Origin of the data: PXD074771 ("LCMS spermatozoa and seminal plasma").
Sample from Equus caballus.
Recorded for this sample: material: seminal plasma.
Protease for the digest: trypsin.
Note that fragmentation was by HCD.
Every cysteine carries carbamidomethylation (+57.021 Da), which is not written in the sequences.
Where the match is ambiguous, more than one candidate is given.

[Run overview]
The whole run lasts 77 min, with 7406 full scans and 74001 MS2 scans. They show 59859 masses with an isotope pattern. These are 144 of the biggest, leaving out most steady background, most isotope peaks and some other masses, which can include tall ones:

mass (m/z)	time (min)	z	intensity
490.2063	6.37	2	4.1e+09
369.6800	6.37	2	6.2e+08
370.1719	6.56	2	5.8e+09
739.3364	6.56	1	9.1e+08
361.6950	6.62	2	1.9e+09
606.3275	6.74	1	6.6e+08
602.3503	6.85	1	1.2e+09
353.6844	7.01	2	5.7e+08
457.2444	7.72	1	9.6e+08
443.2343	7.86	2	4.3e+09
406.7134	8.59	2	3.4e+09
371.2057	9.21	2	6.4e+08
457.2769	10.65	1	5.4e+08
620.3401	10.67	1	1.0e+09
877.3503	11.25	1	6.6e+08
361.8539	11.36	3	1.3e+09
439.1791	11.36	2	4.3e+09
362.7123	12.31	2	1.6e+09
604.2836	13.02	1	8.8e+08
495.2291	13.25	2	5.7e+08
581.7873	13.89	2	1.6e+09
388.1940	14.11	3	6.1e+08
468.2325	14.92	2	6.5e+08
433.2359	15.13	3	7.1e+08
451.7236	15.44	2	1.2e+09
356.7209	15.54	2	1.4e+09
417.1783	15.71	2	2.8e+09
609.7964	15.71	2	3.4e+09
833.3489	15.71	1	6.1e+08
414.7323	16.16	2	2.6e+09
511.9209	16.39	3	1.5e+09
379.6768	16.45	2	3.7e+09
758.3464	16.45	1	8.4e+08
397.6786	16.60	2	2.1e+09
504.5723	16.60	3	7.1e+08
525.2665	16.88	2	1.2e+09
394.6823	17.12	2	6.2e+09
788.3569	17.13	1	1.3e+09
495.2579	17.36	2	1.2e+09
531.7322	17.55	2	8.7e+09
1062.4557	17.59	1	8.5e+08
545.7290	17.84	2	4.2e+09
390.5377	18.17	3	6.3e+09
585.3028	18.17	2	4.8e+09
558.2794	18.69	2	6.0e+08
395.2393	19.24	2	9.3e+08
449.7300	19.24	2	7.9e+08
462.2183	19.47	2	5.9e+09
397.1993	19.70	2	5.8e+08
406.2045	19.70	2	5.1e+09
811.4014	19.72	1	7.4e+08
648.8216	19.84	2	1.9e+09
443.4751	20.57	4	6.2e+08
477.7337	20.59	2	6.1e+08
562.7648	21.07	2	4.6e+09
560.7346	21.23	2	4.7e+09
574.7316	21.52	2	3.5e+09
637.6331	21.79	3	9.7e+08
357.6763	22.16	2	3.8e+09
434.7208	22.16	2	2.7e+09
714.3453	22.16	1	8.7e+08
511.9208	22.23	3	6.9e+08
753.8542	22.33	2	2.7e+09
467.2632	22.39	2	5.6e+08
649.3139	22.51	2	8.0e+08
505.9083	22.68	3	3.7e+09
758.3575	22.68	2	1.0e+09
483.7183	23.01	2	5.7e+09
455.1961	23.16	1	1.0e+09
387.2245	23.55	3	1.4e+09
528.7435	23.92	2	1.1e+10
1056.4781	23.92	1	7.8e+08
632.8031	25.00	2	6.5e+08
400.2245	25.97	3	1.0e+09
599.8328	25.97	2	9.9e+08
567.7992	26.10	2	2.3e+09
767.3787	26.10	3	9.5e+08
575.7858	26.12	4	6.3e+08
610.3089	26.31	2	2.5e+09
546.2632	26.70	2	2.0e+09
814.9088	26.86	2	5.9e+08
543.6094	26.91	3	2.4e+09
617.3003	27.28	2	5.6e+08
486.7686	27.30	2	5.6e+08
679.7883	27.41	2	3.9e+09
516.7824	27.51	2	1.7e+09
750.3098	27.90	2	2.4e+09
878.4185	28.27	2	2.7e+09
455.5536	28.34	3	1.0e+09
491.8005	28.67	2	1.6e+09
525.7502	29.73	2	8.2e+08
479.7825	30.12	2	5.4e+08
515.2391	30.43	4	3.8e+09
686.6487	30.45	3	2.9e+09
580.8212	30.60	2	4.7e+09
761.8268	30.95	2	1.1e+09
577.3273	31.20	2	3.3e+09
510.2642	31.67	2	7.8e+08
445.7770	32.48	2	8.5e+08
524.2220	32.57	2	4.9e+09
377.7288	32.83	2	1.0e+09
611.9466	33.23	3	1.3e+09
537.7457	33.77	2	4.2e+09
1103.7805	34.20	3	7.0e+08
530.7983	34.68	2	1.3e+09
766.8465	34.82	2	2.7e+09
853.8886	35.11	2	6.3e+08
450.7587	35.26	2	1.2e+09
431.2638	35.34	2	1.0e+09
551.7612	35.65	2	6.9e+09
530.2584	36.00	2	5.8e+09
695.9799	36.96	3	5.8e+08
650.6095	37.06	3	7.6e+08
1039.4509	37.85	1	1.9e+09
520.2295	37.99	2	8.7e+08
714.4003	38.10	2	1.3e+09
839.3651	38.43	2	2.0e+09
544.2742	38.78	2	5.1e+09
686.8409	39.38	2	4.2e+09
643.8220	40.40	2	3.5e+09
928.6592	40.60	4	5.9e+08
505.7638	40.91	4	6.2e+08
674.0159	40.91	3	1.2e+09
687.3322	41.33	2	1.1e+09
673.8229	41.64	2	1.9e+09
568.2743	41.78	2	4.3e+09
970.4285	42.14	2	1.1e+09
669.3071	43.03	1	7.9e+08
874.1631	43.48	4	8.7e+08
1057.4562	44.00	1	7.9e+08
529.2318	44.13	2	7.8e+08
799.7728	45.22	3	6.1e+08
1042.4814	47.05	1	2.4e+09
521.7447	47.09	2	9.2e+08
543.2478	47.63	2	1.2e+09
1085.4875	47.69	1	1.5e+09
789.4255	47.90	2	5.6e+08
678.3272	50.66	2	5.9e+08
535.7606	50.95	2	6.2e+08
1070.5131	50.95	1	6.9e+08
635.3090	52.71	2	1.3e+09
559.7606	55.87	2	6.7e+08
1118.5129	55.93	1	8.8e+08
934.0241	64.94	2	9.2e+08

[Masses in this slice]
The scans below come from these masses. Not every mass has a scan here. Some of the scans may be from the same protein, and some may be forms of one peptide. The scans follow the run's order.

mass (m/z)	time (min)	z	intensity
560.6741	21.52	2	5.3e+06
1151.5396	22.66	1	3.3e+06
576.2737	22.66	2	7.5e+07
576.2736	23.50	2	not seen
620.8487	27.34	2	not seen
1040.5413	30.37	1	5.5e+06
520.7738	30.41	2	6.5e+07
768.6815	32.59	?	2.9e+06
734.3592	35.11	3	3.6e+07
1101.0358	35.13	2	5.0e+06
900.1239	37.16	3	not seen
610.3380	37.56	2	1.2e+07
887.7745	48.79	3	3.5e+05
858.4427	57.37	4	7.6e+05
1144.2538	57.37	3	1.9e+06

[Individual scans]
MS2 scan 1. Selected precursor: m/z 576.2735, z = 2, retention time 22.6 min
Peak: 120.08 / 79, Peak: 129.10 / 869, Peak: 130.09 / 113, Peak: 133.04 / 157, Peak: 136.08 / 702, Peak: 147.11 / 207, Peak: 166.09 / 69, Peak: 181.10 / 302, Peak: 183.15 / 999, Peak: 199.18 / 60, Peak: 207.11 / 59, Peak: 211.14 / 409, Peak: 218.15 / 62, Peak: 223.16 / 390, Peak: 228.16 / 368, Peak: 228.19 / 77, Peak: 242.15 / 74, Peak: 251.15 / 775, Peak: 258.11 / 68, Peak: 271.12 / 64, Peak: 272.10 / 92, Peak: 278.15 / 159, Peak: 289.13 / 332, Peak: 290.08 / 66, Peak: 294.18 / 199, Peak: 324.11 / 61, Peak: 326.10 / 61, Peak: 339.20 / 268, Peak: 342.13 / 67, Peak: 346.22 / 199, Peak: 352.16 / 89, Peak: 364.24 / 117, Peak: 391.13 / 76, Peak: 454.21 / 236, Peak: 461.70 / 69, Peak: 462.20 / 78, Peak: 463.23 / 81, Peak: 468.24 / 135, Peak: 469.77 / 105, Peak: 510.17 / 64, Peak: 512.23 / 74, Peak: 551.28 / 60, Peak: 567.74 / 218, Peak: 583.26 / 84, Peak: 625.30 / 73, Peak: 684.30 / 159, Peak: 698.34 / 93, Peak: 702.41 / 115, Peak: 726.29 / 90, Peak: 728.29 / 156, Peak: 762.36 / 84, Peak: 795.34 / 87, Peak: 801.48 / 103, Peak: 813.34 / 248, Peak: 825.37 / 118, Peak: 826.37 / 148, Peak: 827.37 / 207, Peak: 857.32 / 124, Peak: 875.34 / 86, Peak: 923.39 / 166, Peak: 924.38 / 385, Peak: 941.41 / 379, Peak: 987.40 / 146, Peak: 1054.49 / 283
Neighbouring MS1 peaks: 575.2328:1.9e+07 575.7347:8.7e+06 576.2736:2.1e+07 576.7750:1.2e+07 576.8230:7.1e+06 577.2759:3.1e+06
Match: PLQETECKF (prob. 0.90)
Peak labels: 120.08 imm F | 133.04 imm C(cam) | 166.09 y(1) | 183.15 a(2) | 211.14 b(2) | 294.18 y(2) | 339.20 b(3) | 391.13 internal TEC | 454.21 y(3) | 462.20 y(7)-H2O++ | 468.24 b(4) | 551.28 b(5)-H2O | 583.26 y(4) | 684.30 y(5) | 698.34 b(6) | 795.34 y(6)-H2O | 813.34 y(6) | 923.39 y(7)-H2O | 924.38 y(7)-NH3 | 941.41 y(7) | 1054.49 y(8)

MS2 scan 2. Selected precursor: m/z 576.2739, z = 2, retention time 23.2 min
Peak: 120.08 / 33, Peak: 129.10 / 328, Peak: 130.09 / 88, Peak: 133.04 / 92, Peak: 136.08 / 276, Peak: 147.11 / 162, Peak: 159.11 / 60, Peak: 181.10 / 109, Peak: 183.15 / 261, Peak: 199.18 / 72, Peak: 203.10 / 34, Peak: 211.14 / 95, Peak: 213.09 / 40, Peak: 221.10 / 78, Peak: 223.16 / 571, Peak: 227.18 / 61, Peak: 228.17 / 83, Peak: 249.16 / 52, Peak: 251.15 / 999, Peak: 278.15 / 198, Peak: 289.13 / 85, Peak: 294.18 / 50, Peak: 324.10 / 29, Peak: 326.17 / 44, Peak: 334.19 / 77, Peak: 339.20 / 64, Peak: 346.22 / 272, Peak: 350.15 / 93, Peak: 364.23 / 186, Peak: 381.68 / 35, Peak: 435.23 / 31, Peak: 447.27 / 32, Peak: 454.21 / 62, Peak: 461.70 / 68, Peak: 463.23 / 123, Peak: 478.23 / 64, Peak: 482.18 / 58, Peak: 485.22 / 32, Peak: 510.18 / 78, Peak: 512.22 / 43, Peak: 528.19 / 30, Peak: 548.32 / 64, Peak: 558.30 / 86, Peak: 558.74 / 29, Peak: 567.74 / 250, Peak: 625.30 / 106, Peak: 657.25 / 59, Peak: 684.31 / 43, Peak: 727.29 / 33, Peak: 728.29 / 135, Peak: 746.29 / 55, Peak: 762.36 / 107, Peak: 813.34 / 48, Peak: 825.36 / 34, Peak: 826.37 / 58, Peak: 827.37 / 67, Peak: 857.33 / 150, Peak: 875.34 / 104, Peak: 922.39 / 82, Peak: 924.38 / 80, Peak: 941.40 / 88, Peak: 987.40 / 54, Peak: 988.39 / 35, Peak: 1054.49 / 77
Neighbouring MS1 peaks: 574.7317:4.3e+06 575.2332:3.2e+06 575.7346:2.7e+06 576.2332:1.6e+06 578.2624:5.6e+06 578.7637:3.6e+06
The same precursor as scan 1. Shared peaks include scan 1's b(2), b(3), y(2), y(3), y(5), y(6), y(7) and y(8).
Match: PLQETECKF (prob. 0.90)
Peak labels: 120.08 imm F | 133.04 imm C(cam) | 183.15 a(2) | 211.14 b(2) | 294.18 y(2) | 339.20 b(3) | 454.21 y(3) | 485.22 b(8)-NH3++ | 684.31 y(5) | 813.34 y(6) | 924.38 y(7)-NH3 | 941.40 y(7) | 1054.49 y(8)

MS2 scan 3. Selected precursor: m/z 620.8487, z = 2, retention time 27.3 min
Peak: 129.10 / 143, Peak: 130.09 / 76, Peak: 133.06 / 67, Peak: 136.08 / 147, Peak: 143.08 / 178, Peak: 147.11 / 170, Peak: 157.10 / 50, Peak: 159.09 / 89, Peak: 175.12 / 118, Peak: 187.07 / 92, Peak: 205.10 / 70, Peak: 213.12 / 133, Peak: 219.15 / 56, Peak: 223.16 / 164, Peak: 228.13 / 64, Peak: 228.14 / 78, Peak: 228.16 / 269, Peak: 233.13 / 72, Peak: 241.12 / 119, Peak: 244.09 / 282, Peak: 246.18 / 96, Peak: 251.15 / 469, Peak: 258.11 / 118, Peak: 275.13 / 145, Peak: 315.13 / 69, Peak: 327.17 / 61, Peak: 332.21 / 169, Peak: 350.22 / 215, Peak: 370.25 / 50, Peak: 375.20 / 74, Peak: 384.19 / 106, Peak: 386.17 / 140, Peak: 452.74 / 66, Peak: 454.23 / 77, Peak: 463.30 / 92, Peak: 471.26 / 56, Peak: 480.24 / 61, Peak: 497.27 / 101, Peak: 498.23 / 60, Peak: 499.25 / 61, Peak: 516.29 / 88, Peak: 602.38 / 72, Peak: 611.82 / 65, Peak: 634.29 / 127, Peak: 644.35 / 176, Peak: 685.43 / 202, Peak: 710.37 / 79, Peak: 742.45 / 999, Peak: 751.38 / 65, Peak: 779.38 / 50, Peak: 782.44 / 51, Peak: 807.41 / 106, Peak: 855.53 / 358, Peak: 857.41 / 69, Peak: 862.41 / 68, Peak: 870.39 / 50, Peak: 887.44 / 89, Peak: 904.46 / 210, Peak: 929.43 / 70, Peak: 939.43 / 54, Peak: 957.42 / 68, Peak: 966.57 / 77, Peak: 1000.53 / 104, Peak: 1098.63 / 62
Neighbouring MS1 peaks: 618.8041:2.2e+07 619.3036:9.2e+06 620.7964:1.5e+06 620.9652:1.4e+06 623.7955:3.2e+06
Match: AADQLGPTQIVK (prob. 0.99)
Protein: Lipid-binding serum glycoprotein N-terminal domain-containing protein (LOC106782421, A0A9L0RED1)
Peak labels: 129.10 y(1)-H2O | 130.09 y(1)-NH3 | 143.08 b(2) | 147.11 y(1) | 246.18 y(2) | 258.11 b(3) | 315.13 internal ADQ | 327.17 internal PTQ | 384.19 internal GPTQ | 386.17 b(4) | 471.26 a(5) | 499.25 b(5) | 685.43 y(6) | 742.45 y(7) | 855.53 y(8) | 966.57 y(9)-NH3

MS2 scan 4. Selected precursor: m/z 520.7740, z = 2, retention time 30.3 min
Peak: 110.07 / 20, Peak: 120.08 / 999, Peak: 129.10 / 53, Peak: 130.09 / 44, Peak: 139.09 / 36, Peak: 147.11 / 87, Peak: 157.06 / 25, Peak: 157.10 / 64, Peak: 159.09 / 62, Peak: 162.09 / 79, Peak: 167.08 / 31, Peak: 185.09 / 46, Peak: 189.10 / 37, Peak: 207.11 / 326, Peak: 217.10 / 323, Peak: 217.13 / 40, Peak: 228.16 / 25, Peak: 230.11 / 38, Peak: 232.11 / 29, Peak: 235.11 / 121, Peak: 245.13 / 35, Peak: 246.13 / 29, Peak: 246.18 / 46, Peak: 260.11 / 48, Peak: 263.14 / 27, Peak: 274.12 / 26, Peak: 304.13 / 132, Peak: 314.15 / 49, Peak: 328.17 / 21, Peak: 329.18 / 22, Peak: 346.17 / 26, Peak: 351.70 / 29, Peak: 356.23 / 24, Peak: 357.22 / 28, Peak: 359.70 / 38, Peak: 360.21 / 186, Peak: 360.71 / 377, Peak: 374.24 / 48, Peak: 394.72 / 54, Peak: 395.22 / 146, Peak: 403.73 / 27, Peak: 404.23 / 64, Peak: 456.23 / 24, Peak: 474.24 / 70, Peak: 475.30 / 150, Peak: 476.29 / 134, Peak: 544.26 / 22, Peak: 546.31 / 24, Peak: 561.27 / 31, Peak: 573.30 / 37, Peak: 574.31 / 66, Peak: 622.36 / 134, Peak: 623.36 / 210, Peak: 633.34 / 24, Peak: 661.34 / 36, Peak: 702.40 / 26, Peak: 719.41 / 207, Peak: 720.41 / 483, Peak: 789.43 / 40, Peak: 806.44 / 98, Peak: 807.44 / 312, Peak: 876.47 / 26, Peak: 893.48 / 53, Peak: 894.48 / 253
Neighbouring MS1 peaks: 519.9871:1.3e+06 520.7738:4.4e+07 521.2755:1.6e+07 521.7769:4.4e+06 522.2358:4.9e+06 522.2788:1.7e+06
Match: FSSPFTQVK (prob. 0.99)
Protein: Deoxyribonuclease-1 (DNASE1, Q4AEE3)
Peak labels: 120.08 imm F | 129.10 y(1)-H2O | 130.09 y(1)-NH3 | 147.11 y(1) | 157.10 internal SP-CO | 167.08 internal SP-H2O | 185.09 internal SP | 207.11 a(2) | 217.10 b(2)-H2O | 217.13 internal PF-CO | 230.11 internal TQ | 235.11 b(2) | 245.13 internal PF | 246.18 y(2) | 304.13 b(3)-H2O | 328.17 internal PFT-H2O | 346.17 internal PFT | 356.23 y(3)-H2O | 360.21 y(6)++ | 374.24 y(3) | 394.72 y(7)-H2O++ | 403.73 y(7)++ | 474.24 internal PFTQ | 573.30 internal PFTQV | 622.36 y(5) | 719.41 y(6) | 806.44 y(7) | 893.48 y(8)

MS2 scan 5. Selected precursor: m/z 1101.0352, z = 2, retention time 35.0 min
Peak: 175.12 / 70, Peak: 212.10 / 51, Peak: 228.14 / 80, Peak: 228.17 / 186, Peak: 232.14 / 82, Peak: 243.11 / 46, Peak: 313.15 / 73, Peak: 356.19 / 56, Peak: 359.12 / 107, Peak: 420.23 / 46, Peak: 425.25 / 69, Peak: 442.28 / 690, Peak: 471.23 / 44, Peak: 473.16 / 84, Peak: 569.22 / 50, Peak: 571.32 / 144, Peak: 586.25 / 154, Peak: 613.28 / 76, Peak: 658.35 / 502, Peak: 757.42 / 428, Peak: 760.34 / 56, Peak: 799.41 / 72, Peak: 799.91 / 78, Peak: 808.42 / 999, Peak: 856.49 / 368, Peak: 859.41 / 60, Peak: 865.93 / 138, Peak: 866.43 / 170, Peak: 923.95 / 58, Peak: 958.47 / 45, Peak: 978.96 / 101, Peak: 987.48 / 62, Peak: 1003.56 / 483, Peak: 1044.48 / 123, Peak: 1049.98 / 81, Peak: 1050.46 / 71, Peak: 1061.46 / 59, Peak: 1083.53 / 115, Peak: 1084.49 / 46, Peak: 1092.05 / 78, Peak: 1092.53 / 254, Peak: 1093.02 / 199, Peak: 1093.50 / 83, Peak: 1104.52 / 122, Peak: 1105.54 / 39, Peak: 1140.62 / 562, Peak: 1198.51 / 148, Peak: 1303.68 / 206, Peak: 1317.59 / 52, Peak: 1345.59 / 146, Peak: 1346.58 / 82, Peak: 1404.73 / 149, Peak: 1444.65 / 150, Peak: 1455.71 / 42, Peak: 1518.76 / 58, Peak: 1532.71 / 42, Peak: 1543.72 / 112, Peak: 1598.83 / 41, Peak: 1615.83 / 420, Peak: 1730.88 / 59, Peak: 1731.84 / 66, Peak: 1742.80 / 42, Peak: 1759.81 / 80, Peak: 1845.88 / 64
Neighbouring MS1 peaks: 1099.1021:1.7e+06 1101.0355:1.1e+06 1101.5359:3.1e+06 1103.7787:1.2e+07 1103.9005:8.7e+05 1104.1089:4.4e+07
Match: LNQDDPNTYHFVVSEPLGR (prob. 0.99)
Protein: Deoxyribonuclease-1 (DNASE1, Q4AEE3)
Peak labels: 175.12 y(1) | 212.10 internal PN | 228.14 b(2) | 232.14 y(2) | 243.11 internal NQ | 313.15 internal PNT | 356.19 b(3) | 359.12 internal QDD | 425.25 y(4)-NH3 | 442.28 y(4) | 471.23 b(4) | 473.16 internal NQDD | 569.22 b(5)-NH3 | 571.32 y(5) | 586.25 b(5) | 613.28 internal PNTYH | 658.35 y(6) | 757.42 y(7) | 760.34 internal PNTYHF | 799.41 y(14)-H2O++ | 799.91 y(14)-NH3++ | 808.42 y(14)++ | 856.49 y(8) | 865.93 y(15)++ | 866.43 y(15)++ M+1 | 978.96 y(17)-NH3++ | 987.48 y(17)++ | 1003.56 y(9) | 1044.48 y(18)++ | 1061.46 b(9) | 1092.53 parent-NH3++ | 1140.62 y(10) | 1198.51 b(10) | 1303.68 y(11) | 1317.59 a(11) | 1345.59 b(11) | 1404.73 y(12) | 1444.65 b(12) | 1518.76 y(13) | 1543.72 b(13) | 1615.83 y(14) | 1759.81 b(15) | 1845.88 y(16)

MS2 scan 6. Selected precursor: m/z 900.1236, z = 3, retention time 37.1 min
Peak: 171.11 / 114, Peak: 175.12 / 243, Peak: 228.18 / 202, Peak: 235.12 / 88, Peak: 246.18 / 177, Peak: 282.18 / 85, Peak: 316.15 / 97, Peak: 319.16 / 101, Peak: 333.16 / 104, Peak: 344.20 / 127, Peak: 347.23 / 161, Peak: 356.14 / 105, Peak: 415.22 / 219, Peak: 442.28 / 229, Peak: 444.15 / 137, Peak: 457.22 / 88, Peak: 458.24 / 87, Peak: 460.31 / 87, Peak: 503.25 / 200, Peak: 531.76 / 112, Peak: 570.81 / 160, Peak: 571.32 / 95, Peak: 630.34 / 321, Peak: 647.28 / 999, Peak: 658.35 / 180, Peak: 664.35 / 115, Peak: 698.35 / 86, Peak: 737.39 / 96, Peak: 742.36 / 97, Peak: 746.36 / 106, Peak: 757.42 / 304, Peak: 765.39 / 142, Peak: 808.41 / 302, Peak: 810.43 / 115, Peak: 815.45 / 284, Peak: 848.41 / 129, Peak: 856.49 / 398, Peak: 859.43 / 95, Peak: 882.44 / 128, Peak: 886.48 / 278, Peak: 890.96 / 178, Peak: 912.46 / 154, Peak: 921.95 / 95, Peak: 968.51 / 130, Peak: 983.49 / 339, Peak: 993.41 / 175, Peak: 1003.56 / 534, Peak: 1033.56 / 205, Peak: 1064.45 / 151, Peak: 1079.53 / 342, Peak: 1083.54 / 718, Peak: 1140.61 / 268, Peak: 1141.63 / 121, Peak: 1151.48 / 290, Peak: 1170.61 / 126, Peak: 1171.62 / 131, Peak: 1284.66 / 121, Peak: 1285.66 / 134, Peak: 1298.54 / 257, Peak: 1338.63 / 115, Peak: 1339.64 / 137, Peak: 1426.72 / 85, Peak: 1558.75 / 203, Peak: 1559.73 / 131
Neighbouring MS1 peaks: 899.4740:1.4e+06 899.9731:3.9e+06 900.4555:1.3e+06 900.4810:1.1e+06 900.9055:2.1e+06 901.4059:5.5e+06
Relative to scan 5, this peptide measures about 497.29 Da heavier. Shared peaks include that scan's y(4), y(5), y(6), y(7), y(8), y(9), y(10) and y(14)++. Shifted by that mass: that scan's b(4) to 968.51 (b(8) here), b(5) to 1083.54 (b(9) here), b(9) to 1558.75 (b(13) here).
Match: LLDRLNQDDPNTYHFVVSEPLGR (prob. 0.99)
Protein: Deoxyribonuclease-1 (DNASE1, Q4AEE3)
Peak labels: 175.12 y(1) | 316.15 internal VSE | 442.28 y(4) | 570.81 y(10)++ | 571.32 y(5) | 658.35 y(6) | 698.35 b(12)++ | 757.42 y(7) | 808.41 y(14)++ | 848.41 b(14)++ | 856.49 y(8) | 921.95 b(15)++ | 968.51 b(8) | 1003.56 y(9) | 1083.54 b(9) | 1140.61 y(10) | 1558.75 b(13)
Likely interfering peptide: VSLDVNHFAPEELTVK/2 at m/z 899.47, with 246.18 y(2) | 347.23 y(3) | 415.22 b(4) | 460.31 y(4) | 765.39 b(7) | 815.45 y(7) | 886.48 y(8) | 912.46 b(8) | 983.49 b(9) | 1033.56 y(9) | 1170.61 y(10) | 1284.66 y(11) | 1338.63 b(12)

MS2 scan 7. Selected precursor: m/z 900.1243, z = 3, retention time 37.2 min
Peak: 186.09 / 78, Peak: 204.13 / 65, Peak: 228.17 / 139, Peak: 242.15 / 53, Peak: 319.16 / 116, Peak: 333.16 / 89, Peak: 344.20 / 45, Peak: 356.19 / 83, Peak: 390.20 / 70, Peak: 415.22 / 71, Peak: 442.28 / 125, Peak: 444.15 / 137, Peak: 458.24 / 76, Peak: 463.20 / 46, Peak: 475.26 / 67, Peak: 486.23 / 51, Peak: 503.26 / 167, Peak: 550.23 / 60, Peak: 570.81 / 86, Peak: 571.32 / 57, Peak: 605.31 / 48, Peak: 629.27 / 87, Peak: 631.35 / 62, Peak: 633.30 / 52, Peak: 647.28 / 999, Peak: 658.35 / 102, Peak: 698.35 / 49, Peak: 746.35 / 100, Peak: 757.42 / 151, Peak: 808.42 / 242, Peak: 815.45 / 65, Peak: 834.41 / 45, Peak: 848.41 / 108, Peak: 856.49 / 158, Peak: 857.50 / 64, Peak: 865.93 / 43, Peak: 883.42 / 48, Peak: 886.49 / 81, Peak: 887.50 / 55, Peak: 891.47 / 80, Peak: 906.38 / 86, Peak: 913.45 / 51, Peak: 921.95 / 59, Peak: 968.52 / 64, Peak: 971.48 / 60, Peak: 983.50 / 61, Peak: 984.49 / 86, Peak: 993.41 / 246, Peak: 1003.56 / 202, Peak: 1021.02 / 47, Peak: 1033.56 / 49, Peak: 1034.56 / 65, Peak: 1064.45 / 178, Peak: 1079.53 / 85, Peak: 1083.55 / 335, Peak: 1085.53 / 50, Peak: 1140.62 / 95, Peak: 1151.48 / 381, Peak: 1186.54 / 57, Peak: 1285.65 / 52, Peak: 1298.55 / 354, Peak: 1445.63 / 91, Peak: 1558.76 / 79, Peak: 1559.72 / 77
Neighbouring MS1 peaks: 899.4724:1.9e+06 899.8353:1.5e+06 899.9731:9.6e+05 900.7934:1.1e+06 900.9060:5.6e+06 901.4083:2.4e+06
The same precursor as scan 6 and at about the same time. The peaks in common include scan 6's y(5), y(6), y(7), y(8), y(9), y(10), y(10)++ and y(14)++.
Match: LLDRLNQDDPNTYHFVVSEPLGR (prob. 0.90)
Protein: Deoxyribonuclease-1 (DNASE1, Q4AEE3)
Peak labels: 415.22 internal VVSE | 442.28 y(4) | 570.81 y(10)++ | 571.32 y(5) | 658.35 y(6) | 698.35 b(12)++ | 757.42 y(7) | 808.42 y(14)++ | 848.41 b(14)++ | 856.49 y(8) | 865.93 y(15)++ | 921.95 b(15)++ | 968.52 b(8) | 971.48 b(16)++ | 1003.56 y(9) | 1021.02 b(17)++ | 1083.55 b(9) | 1140.62 y(10) | 1558.76 b(13)
Likely interfering peptide: AVANFFSASCVPCADGK/2 at m/z 900.91, with 204.13 y(2) | 242.15 b(3) | 319.16 y(3) | 356.19 b(4) | 390.20 y(4) | 503.26 b(5) | 550.23 y(5) | 647.28 y(6) | 746.35 y(7) | 906.38 y(8) | 993.41 y(9) | 1064.45 y(10) | 1151.48 y(11) | 1298.55 y(12) | 1445.63 y(13)

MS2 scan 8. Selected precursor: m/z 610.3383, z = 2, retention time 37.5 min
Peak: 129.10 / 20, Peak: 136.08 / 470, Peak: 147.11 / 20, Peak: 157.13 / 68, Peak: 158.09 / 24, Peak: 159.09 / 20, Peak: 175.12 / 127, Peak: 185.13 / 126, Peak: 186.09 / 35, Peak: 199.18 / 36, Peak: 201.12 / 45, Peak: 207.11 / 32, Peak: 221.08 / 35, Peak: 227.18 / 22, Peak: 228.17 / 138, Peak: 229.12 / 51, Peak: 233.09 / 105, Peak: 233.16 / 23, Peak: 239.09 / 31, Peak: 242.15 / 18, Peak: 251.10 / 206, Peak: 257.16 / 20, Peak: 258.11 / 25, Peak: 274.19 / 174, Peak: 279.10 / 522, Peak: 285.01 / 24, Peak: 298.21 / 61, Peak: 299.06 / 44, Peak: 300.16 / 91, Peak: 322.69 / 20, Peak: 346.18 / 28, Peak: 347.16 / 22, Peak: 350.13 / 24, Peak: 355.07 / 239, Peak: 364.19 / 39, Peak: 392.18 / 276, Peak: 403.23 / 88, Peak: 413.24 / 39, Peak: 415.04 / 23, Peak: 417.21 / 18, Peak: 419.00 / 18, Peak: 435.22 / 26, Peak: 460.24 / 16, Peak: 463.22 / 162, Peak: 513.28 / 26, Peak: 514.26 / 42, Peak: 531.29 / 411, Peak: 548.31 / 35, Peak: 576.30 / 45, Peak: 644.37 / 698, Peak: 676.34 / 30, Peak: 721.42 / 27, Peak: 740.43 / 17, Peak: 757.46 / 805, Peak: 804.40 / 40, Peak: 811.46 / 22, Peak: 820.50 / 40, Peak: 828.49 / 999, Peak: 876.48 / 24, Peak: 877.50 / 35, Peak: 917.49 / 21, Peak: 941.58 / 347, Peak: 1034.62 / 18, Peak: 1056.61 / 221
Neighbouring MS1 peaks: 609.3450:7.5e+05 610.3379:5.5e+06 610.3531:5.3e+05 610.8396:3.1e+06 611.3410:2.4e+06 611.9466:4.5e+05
Match: YDIALIQEVR (prob. 0.99)
Protein: Deoxyribonuclease-1 (DNASE1, Q4AEE3)
Peak labels: 136.08 imm Y | 157.13 internal IA-CO | 158.09 y(1)-NH3 | 175.12 y(1) | 185.13 internal IA | 199.18 internal LI-CO | 201.12 internal DI-CO | 227.18 internal LI | 229.12 internal DI | 242.15 internal IQ | 251.10 a(2) | 257.16 y(2)-NH3 | 258.11 internal QE | 274.19 y(2) | 279.10 b(2) | 298.21 internal IAL | 300.16 internal DIA | 322.69 y(5)++ | 364.19 a(3) | 392.18 b(3) | 403.23 y(3) | 413.24 internal DIAL | 435.22 a(4) | 463.22 b(4) | 513.28 y(4)-H2O | 514.26 y(4)-NH3 | 531.29 y(4) | 548.31 a(5) | 576.30 b(5) | 644.37 y(5) | 740.43 y(6)-NH3 | 757.46 y(6) | 811.46 y(7)-NH3 | 828.49 y(7) | 941.58 y(8) | 1056.61 y(9)

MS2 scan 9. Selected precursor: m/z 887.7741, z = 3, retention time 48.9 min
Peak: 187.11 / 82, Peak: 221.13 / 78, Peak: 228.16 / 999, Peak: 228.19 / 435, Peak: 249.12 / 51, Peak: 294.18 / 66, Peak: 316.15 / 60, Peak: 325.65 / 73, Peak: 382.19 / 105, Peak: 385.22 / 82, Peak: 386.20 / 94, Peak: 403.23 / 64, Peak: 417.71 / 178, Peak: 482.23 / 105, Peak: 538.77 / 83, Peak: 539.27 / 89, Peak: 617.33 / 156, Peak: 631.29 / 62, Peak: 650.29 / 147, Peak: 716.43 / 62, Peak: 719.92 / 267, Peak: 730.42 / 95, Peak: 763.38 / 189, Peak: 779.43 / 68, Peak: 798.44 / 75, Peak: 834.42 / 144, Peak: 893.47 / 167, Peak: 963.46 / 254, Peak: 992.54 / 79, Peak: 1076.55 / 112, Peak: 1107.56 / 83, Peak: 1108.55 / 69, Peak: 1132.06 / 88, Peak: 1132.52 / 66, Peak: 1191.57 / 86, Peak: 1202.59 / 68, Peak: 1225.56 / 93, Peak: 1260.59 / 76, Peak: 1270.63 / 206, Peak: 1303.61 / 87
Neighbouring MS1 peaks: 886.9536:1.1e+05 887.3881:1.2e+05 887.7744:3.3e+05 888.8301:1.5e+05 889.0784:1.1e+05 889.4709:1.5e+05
Match: HAAPSDALAEIDSLYDVYLDVQQK (prob. 0.99)
Protein: Deoxyribonuclease-1 (DNASE1, Q4AEE3)
Peak labels: 325.65 b(7)++ | 382.19 b(8)++ | 385.22 y(3)-H2O | 386.20 y(3)-NH3 | 403.23 y(3) | 417.71 b(9)++ | 482.23 b(10)++ | 538.77 b(11)++ | 539.27 b(11)++ M+1 | 617.33 y(5) | 650.29 b(7) | 730.42 y(6) | 763.38 b(8) | 834.42 b(9) | 893.47 y(7) | 963.46 b(10) | 992.54 y(8) | 1076.55 b(11) | 1107.56 y(9) | 1191.57 b(12) | 1260.59 b(13)-H2O | 1270.63 y(10)

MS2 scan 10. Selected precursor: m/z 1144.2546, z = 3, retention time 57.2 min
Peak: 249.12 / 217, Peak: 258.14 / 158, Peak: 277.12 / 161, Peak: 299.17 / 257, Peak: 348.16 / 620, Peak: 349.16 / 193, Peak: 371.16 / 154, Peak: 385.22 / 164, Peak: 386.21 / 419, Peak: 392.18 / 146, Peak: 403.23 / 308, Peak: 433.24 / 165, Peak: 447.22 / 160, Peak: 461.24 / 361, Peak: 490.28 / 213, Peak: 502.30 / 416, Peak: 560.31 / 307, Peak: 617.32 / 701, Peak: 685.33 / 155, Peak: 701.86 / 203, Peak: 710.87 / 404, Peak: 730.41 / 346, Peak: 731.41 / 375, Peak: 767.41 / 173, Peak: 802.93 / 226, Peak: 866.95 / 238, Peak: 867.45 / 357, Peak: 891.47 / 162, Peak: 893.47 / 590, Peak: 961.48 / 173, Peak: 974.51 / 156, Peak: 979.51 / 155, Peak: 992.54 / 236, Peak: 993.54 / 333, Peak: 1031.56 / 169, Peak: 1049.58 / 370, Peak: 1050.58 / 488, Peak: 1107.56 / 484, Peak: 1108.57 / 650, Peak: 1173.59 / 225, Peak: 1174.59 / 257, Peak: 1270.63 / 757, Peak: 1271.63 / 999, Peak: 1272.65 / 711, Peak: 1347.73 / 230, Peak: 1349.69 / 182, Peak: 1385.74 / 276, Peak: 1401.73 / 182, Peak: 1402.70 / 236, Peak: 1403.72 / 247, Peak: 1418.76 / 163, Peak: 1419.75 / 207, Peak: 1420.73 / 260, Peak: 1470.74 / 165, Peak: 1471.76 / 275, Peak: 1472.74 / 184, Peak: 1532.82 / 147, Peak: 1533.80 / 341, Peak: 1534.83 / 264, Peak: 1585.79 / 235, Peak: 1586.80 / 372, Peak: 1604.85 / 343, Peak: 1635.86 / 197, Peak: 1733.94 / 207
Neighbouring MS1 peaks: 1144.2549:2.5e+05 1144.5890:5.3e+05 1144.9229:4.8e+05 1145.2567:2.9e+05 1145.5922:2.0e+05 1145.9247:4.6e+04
Against scan 9, the neutral mass is about 769.44 Da heavier. Recurring here: scan 9's y(3), y(5), y(6), y(7), y(8), y(9) and y(10). Shifted by that mass, divided by the ion's charge: scan 9's b(7) to 1419.75 (b(14) here), b(8) to 1532.82 (b(15) here), b(10)++ to 866.95 (b(17)++ here).
Match: EFAIVPLHAAPSDALAEIDSLYDVYLDVQQK (prob. 0.99)
Protein: Deoxyribonuclease-1 (DNASE1, Q4AEE3)
Peak labels: 249.12 a(2) | 258.14 y(2)-NH3 | 277.12 b(2) | 348.16 b(3) | 385.22 y(3)-H2O | 386.21 y(3)-NH3 | 392.18 internal LYD | 403.23 y(3) | 433.24 a(4) | 461.24 b(4) | 490.28 internal PLHAA | 502.30 y(4) | 560.31 b(5) | 617.32 y(5) | 730.41 y(6) | 866.95 b(17)++ | 867.45 b(17)++ M+1 | 893.47 y(7) | 974.51 y(8)-H2O | 992.54 y(8) | 1031.56 b(10)-H2O | 1049.58 b(10) | 1107.56 y(9) | 1108.57 y(9) M+1 | 1270.63 y(10) | 1271.63 y(10) M+1 | 1401.73 b(14)-H2O | 1419.75 b(14) | 1470.74 y(12) | 1532.82 b(15) | 1533.80 y(28)-NH3++ | 1585.79 y(13) | 1586.80 y(13) M+1

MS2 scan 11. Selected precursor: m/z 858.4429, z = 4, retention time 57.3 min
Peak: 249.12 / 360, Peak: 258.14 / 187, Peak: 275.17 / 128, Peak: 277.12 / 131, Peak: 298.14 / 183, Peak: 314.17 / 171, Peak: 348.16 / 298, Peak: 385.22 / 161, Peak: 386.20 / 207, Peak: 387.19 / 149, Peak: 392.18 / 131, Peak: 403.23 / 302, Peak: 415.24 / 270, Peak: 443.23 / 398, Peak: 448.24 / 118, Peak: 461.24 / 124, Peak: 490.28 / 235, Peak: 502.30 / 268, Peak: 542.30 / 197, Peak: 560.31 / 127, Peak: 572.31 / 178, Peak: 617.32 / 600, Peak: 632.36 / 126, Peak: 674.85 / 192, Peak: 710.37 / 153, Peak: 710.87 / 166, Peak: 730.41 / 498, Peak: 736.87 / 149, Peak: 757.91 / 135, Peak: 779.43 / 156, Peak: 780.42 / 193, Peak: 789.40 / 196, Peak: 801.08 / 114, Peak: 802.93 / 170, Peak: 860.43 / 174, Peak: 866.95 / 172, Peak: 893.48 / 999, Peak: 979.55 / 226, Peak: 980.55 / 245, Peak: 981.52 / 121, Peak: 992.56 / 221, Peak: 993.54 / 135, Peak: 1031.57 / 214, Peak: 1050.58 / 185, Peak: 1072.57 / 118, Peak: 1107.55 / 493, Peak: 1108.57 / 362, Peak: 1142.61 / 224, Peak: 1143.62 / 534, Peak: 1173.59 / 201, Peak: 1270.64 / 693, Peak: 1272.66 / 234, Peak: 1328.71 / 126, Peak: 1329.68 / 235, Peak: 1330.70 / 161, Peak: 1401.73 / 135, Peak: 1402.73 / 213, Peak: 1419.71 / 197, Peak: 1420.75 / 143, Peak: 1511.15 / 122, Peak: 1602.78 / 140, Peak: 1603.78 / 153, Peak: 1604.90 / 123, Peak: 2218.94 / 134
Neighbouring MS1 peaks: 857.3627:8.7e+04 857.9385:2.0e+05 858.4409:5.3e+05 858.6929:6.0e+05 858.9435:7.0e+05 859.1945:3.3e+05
Same neutral mass as scan 10, in a different charge state and at about the same time. Recurring here: scan 10's y(3), y(4), y(5), y(6), y(7), y(8), y(9) and y(10).
Match: EFAIVPLHAAPSDALAEIDSLYDVYLDVQQK (prob. 0.99)
Protein: Deoxyribonuclease-1 (DNASE1, Q4AEE3)
Peak labels: 249.12 a(2) | 258.14 y(2)-NH3 | 275.17 y(2) | 277.12 b(2) | 314.17 internal LAE | 348.16 b(3) | 385.22 y(3)-H2O | 386.20 y(3)-NH3 | 392.18 internal LYD | 403.23 y(3) | 443.23 b(4)-H2O | 461.24 b(4) | 490.28 internal PLHAA | 502.30 y(4) | 542.30 b(5)-H2O | 560.31 b(5) | 617.32 y(5) | 674.85 b(13)++ | 710.37 b(14)++ | 710.87 b(14)++ M+1 | 730.41 y(6) | 757.91 b(15)-H2O++ | 866.95 b(17)++ | 893.48 y(7) | 992.56 y(8) | 1031.57 b(10)-H2O | 1107.55 y(9) | 1270.64 y(10) | 1330.70 b(13)-H2O | 1401.73 b(14)-H2O | 1402.73 b(14)-H2O M+1 | 1419.71 b(14)

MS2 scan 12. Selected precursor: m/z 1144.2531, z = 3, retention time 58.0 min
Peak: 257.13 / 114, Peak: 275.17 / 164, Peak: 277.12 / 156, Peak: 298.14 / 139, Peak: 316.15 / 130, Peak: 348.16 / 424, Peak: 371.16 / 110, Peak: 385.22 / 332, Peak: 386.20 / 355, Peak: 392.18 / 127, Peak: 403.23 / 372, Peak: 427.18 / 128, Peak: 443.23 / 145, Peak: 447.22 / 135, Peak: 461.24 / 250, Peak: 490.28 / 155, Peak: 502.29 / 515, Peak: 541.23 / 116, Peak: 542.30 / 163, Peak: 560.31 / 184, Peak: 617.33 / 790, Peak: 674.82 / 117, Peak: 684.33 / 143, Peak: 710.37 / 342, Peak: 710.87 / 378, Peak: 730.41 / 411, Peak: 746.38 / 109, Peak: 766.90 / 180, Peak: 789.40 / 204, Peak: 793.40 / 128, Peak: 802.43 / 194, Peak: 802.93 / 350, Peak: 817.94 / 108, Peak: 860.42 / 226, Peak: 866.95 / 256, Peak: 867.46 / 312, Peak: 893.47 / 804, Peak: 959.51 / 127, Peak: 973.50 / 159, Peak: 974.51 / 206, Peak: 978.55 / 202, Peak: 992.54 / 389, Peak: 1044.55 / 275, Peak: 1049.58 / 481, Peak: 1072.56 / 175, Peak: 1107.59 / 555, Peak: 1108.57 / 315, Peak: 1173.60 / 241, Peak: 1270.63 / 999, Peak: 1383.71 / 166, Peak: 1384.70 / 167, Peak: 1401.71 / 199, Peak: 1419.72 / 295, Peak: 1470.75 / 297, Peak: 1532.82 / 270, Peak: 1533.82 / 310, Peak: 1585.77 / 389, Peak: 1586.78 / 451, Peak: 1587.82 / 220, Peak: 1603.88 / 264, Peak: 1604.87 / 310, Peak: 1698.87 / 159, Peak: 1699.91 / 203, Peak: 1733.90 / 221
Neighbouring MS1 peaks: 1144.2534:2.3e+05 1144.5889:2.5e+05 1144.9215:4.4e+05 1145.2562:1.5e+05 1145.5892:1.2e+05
The same precursor as scan 10. Recurring here: that scan's y(4), y(5), y(6), y(7), y(8), y(10), y(12) and y(13).
Match: EFAIVPLHAAPSDALAEIDSLYDVYLDVQQK (prob. 0.99)
Protein: Deoxyribonuclease-1 (DNASE1, Q4AEE3)
Peak labels: 257.13 internal QQ | 275.17 y(2) | 277.12 b(2) | 298.14 internal IDS-H2O | 316.15 internal IDS | 348.16 b(3) | 385.22 y(3)-H2O | 386.20 y(3)-NH3 | 392.18 internal LYD | 403.23 y(3) | 443.23 b(4)-H2O | 461.24 b(4) | 490.28 internal PLHAA | 502.29 y(4) | 541.23 internal YDVY | 542.30 b(5)-H2O | 560.31 b(5) | 617.33 y(5) | 710.37 b(14)++ | 710.87 b(14)++ M+1 | 730.41 y(6) | 766.90 b(15)++ | 793.40 y(13)++ | 802.43 b(16)++ | 802.93 b(16)++ M+1 | 866.95 b(17)++ | 867.46 b(17)++ M+1 | 893.47 y(7) | 978.55 b(9) | 992.54 y(8) | 1049.58 b(10) | 1107.59 y(9) | 1270.63 y(10) | 1383.71 y(11) | 1401.71 b(14)-H2O | 1419.72 b(14) | 1470.75 y(12) | 1532.82 b(15) | 1533.82 b(15) M+1 | 1585.77 y(13) | 1586.78 y(13) M+1 | 1603.88 b(16) | 1604.87 b(16) M+1 | 1698.87 y(14)

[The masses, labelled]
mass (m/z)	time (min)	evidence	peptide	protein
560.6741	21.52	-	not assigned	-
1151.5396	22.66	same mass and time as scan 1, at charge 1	PLQETECKF	-
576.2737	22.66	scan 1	PLQETECKF	-
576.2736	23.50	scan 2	PLQETECKF	-
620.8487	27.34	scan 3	AADQLGPTQIVK	Lipid-binding serum glycoprotein N-terminal domain-containing protein (A0A9L0RED1)
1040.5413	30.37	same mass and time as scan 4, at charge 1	FSSPFTQVK	DNASE1
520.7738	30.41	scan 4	FSSPFTQVK	DNASE1
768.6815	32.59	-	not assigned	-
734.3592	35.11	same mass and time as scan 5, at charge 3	LNQDDPNTYHFVVSEPLGR	DNASE1
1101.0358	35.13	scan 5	LNQDDPNTYHFVVSEPLGR	DNASE1
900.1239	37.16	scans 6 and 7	LLDRLNQDDPNTYHFVVSEPLGR	DNASE1
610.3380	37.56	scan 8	YDIALIQEVR	DNASE1
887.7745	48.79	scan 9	HAAPSDALAEIDSLYDVYLDVQQK	DNASE1
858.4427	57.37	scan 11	EFAIVPLHAAPSDALAEIDSLYDVYLDVQQK	DNASE1
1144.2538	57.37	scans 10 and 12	EFAIVPLHAAPSDALAEIDSLYDVYLDVQQK	DNASE1

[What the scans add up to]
- Scans 4, 5, 6, 7, 8, 9, 10, 11 and 12: 6 peptides of Deoxyribonuclease-1 (DNASE1, Q4AEE3). These scans cover residues 54-63, 73-95 and 140-179 of its 282 residues.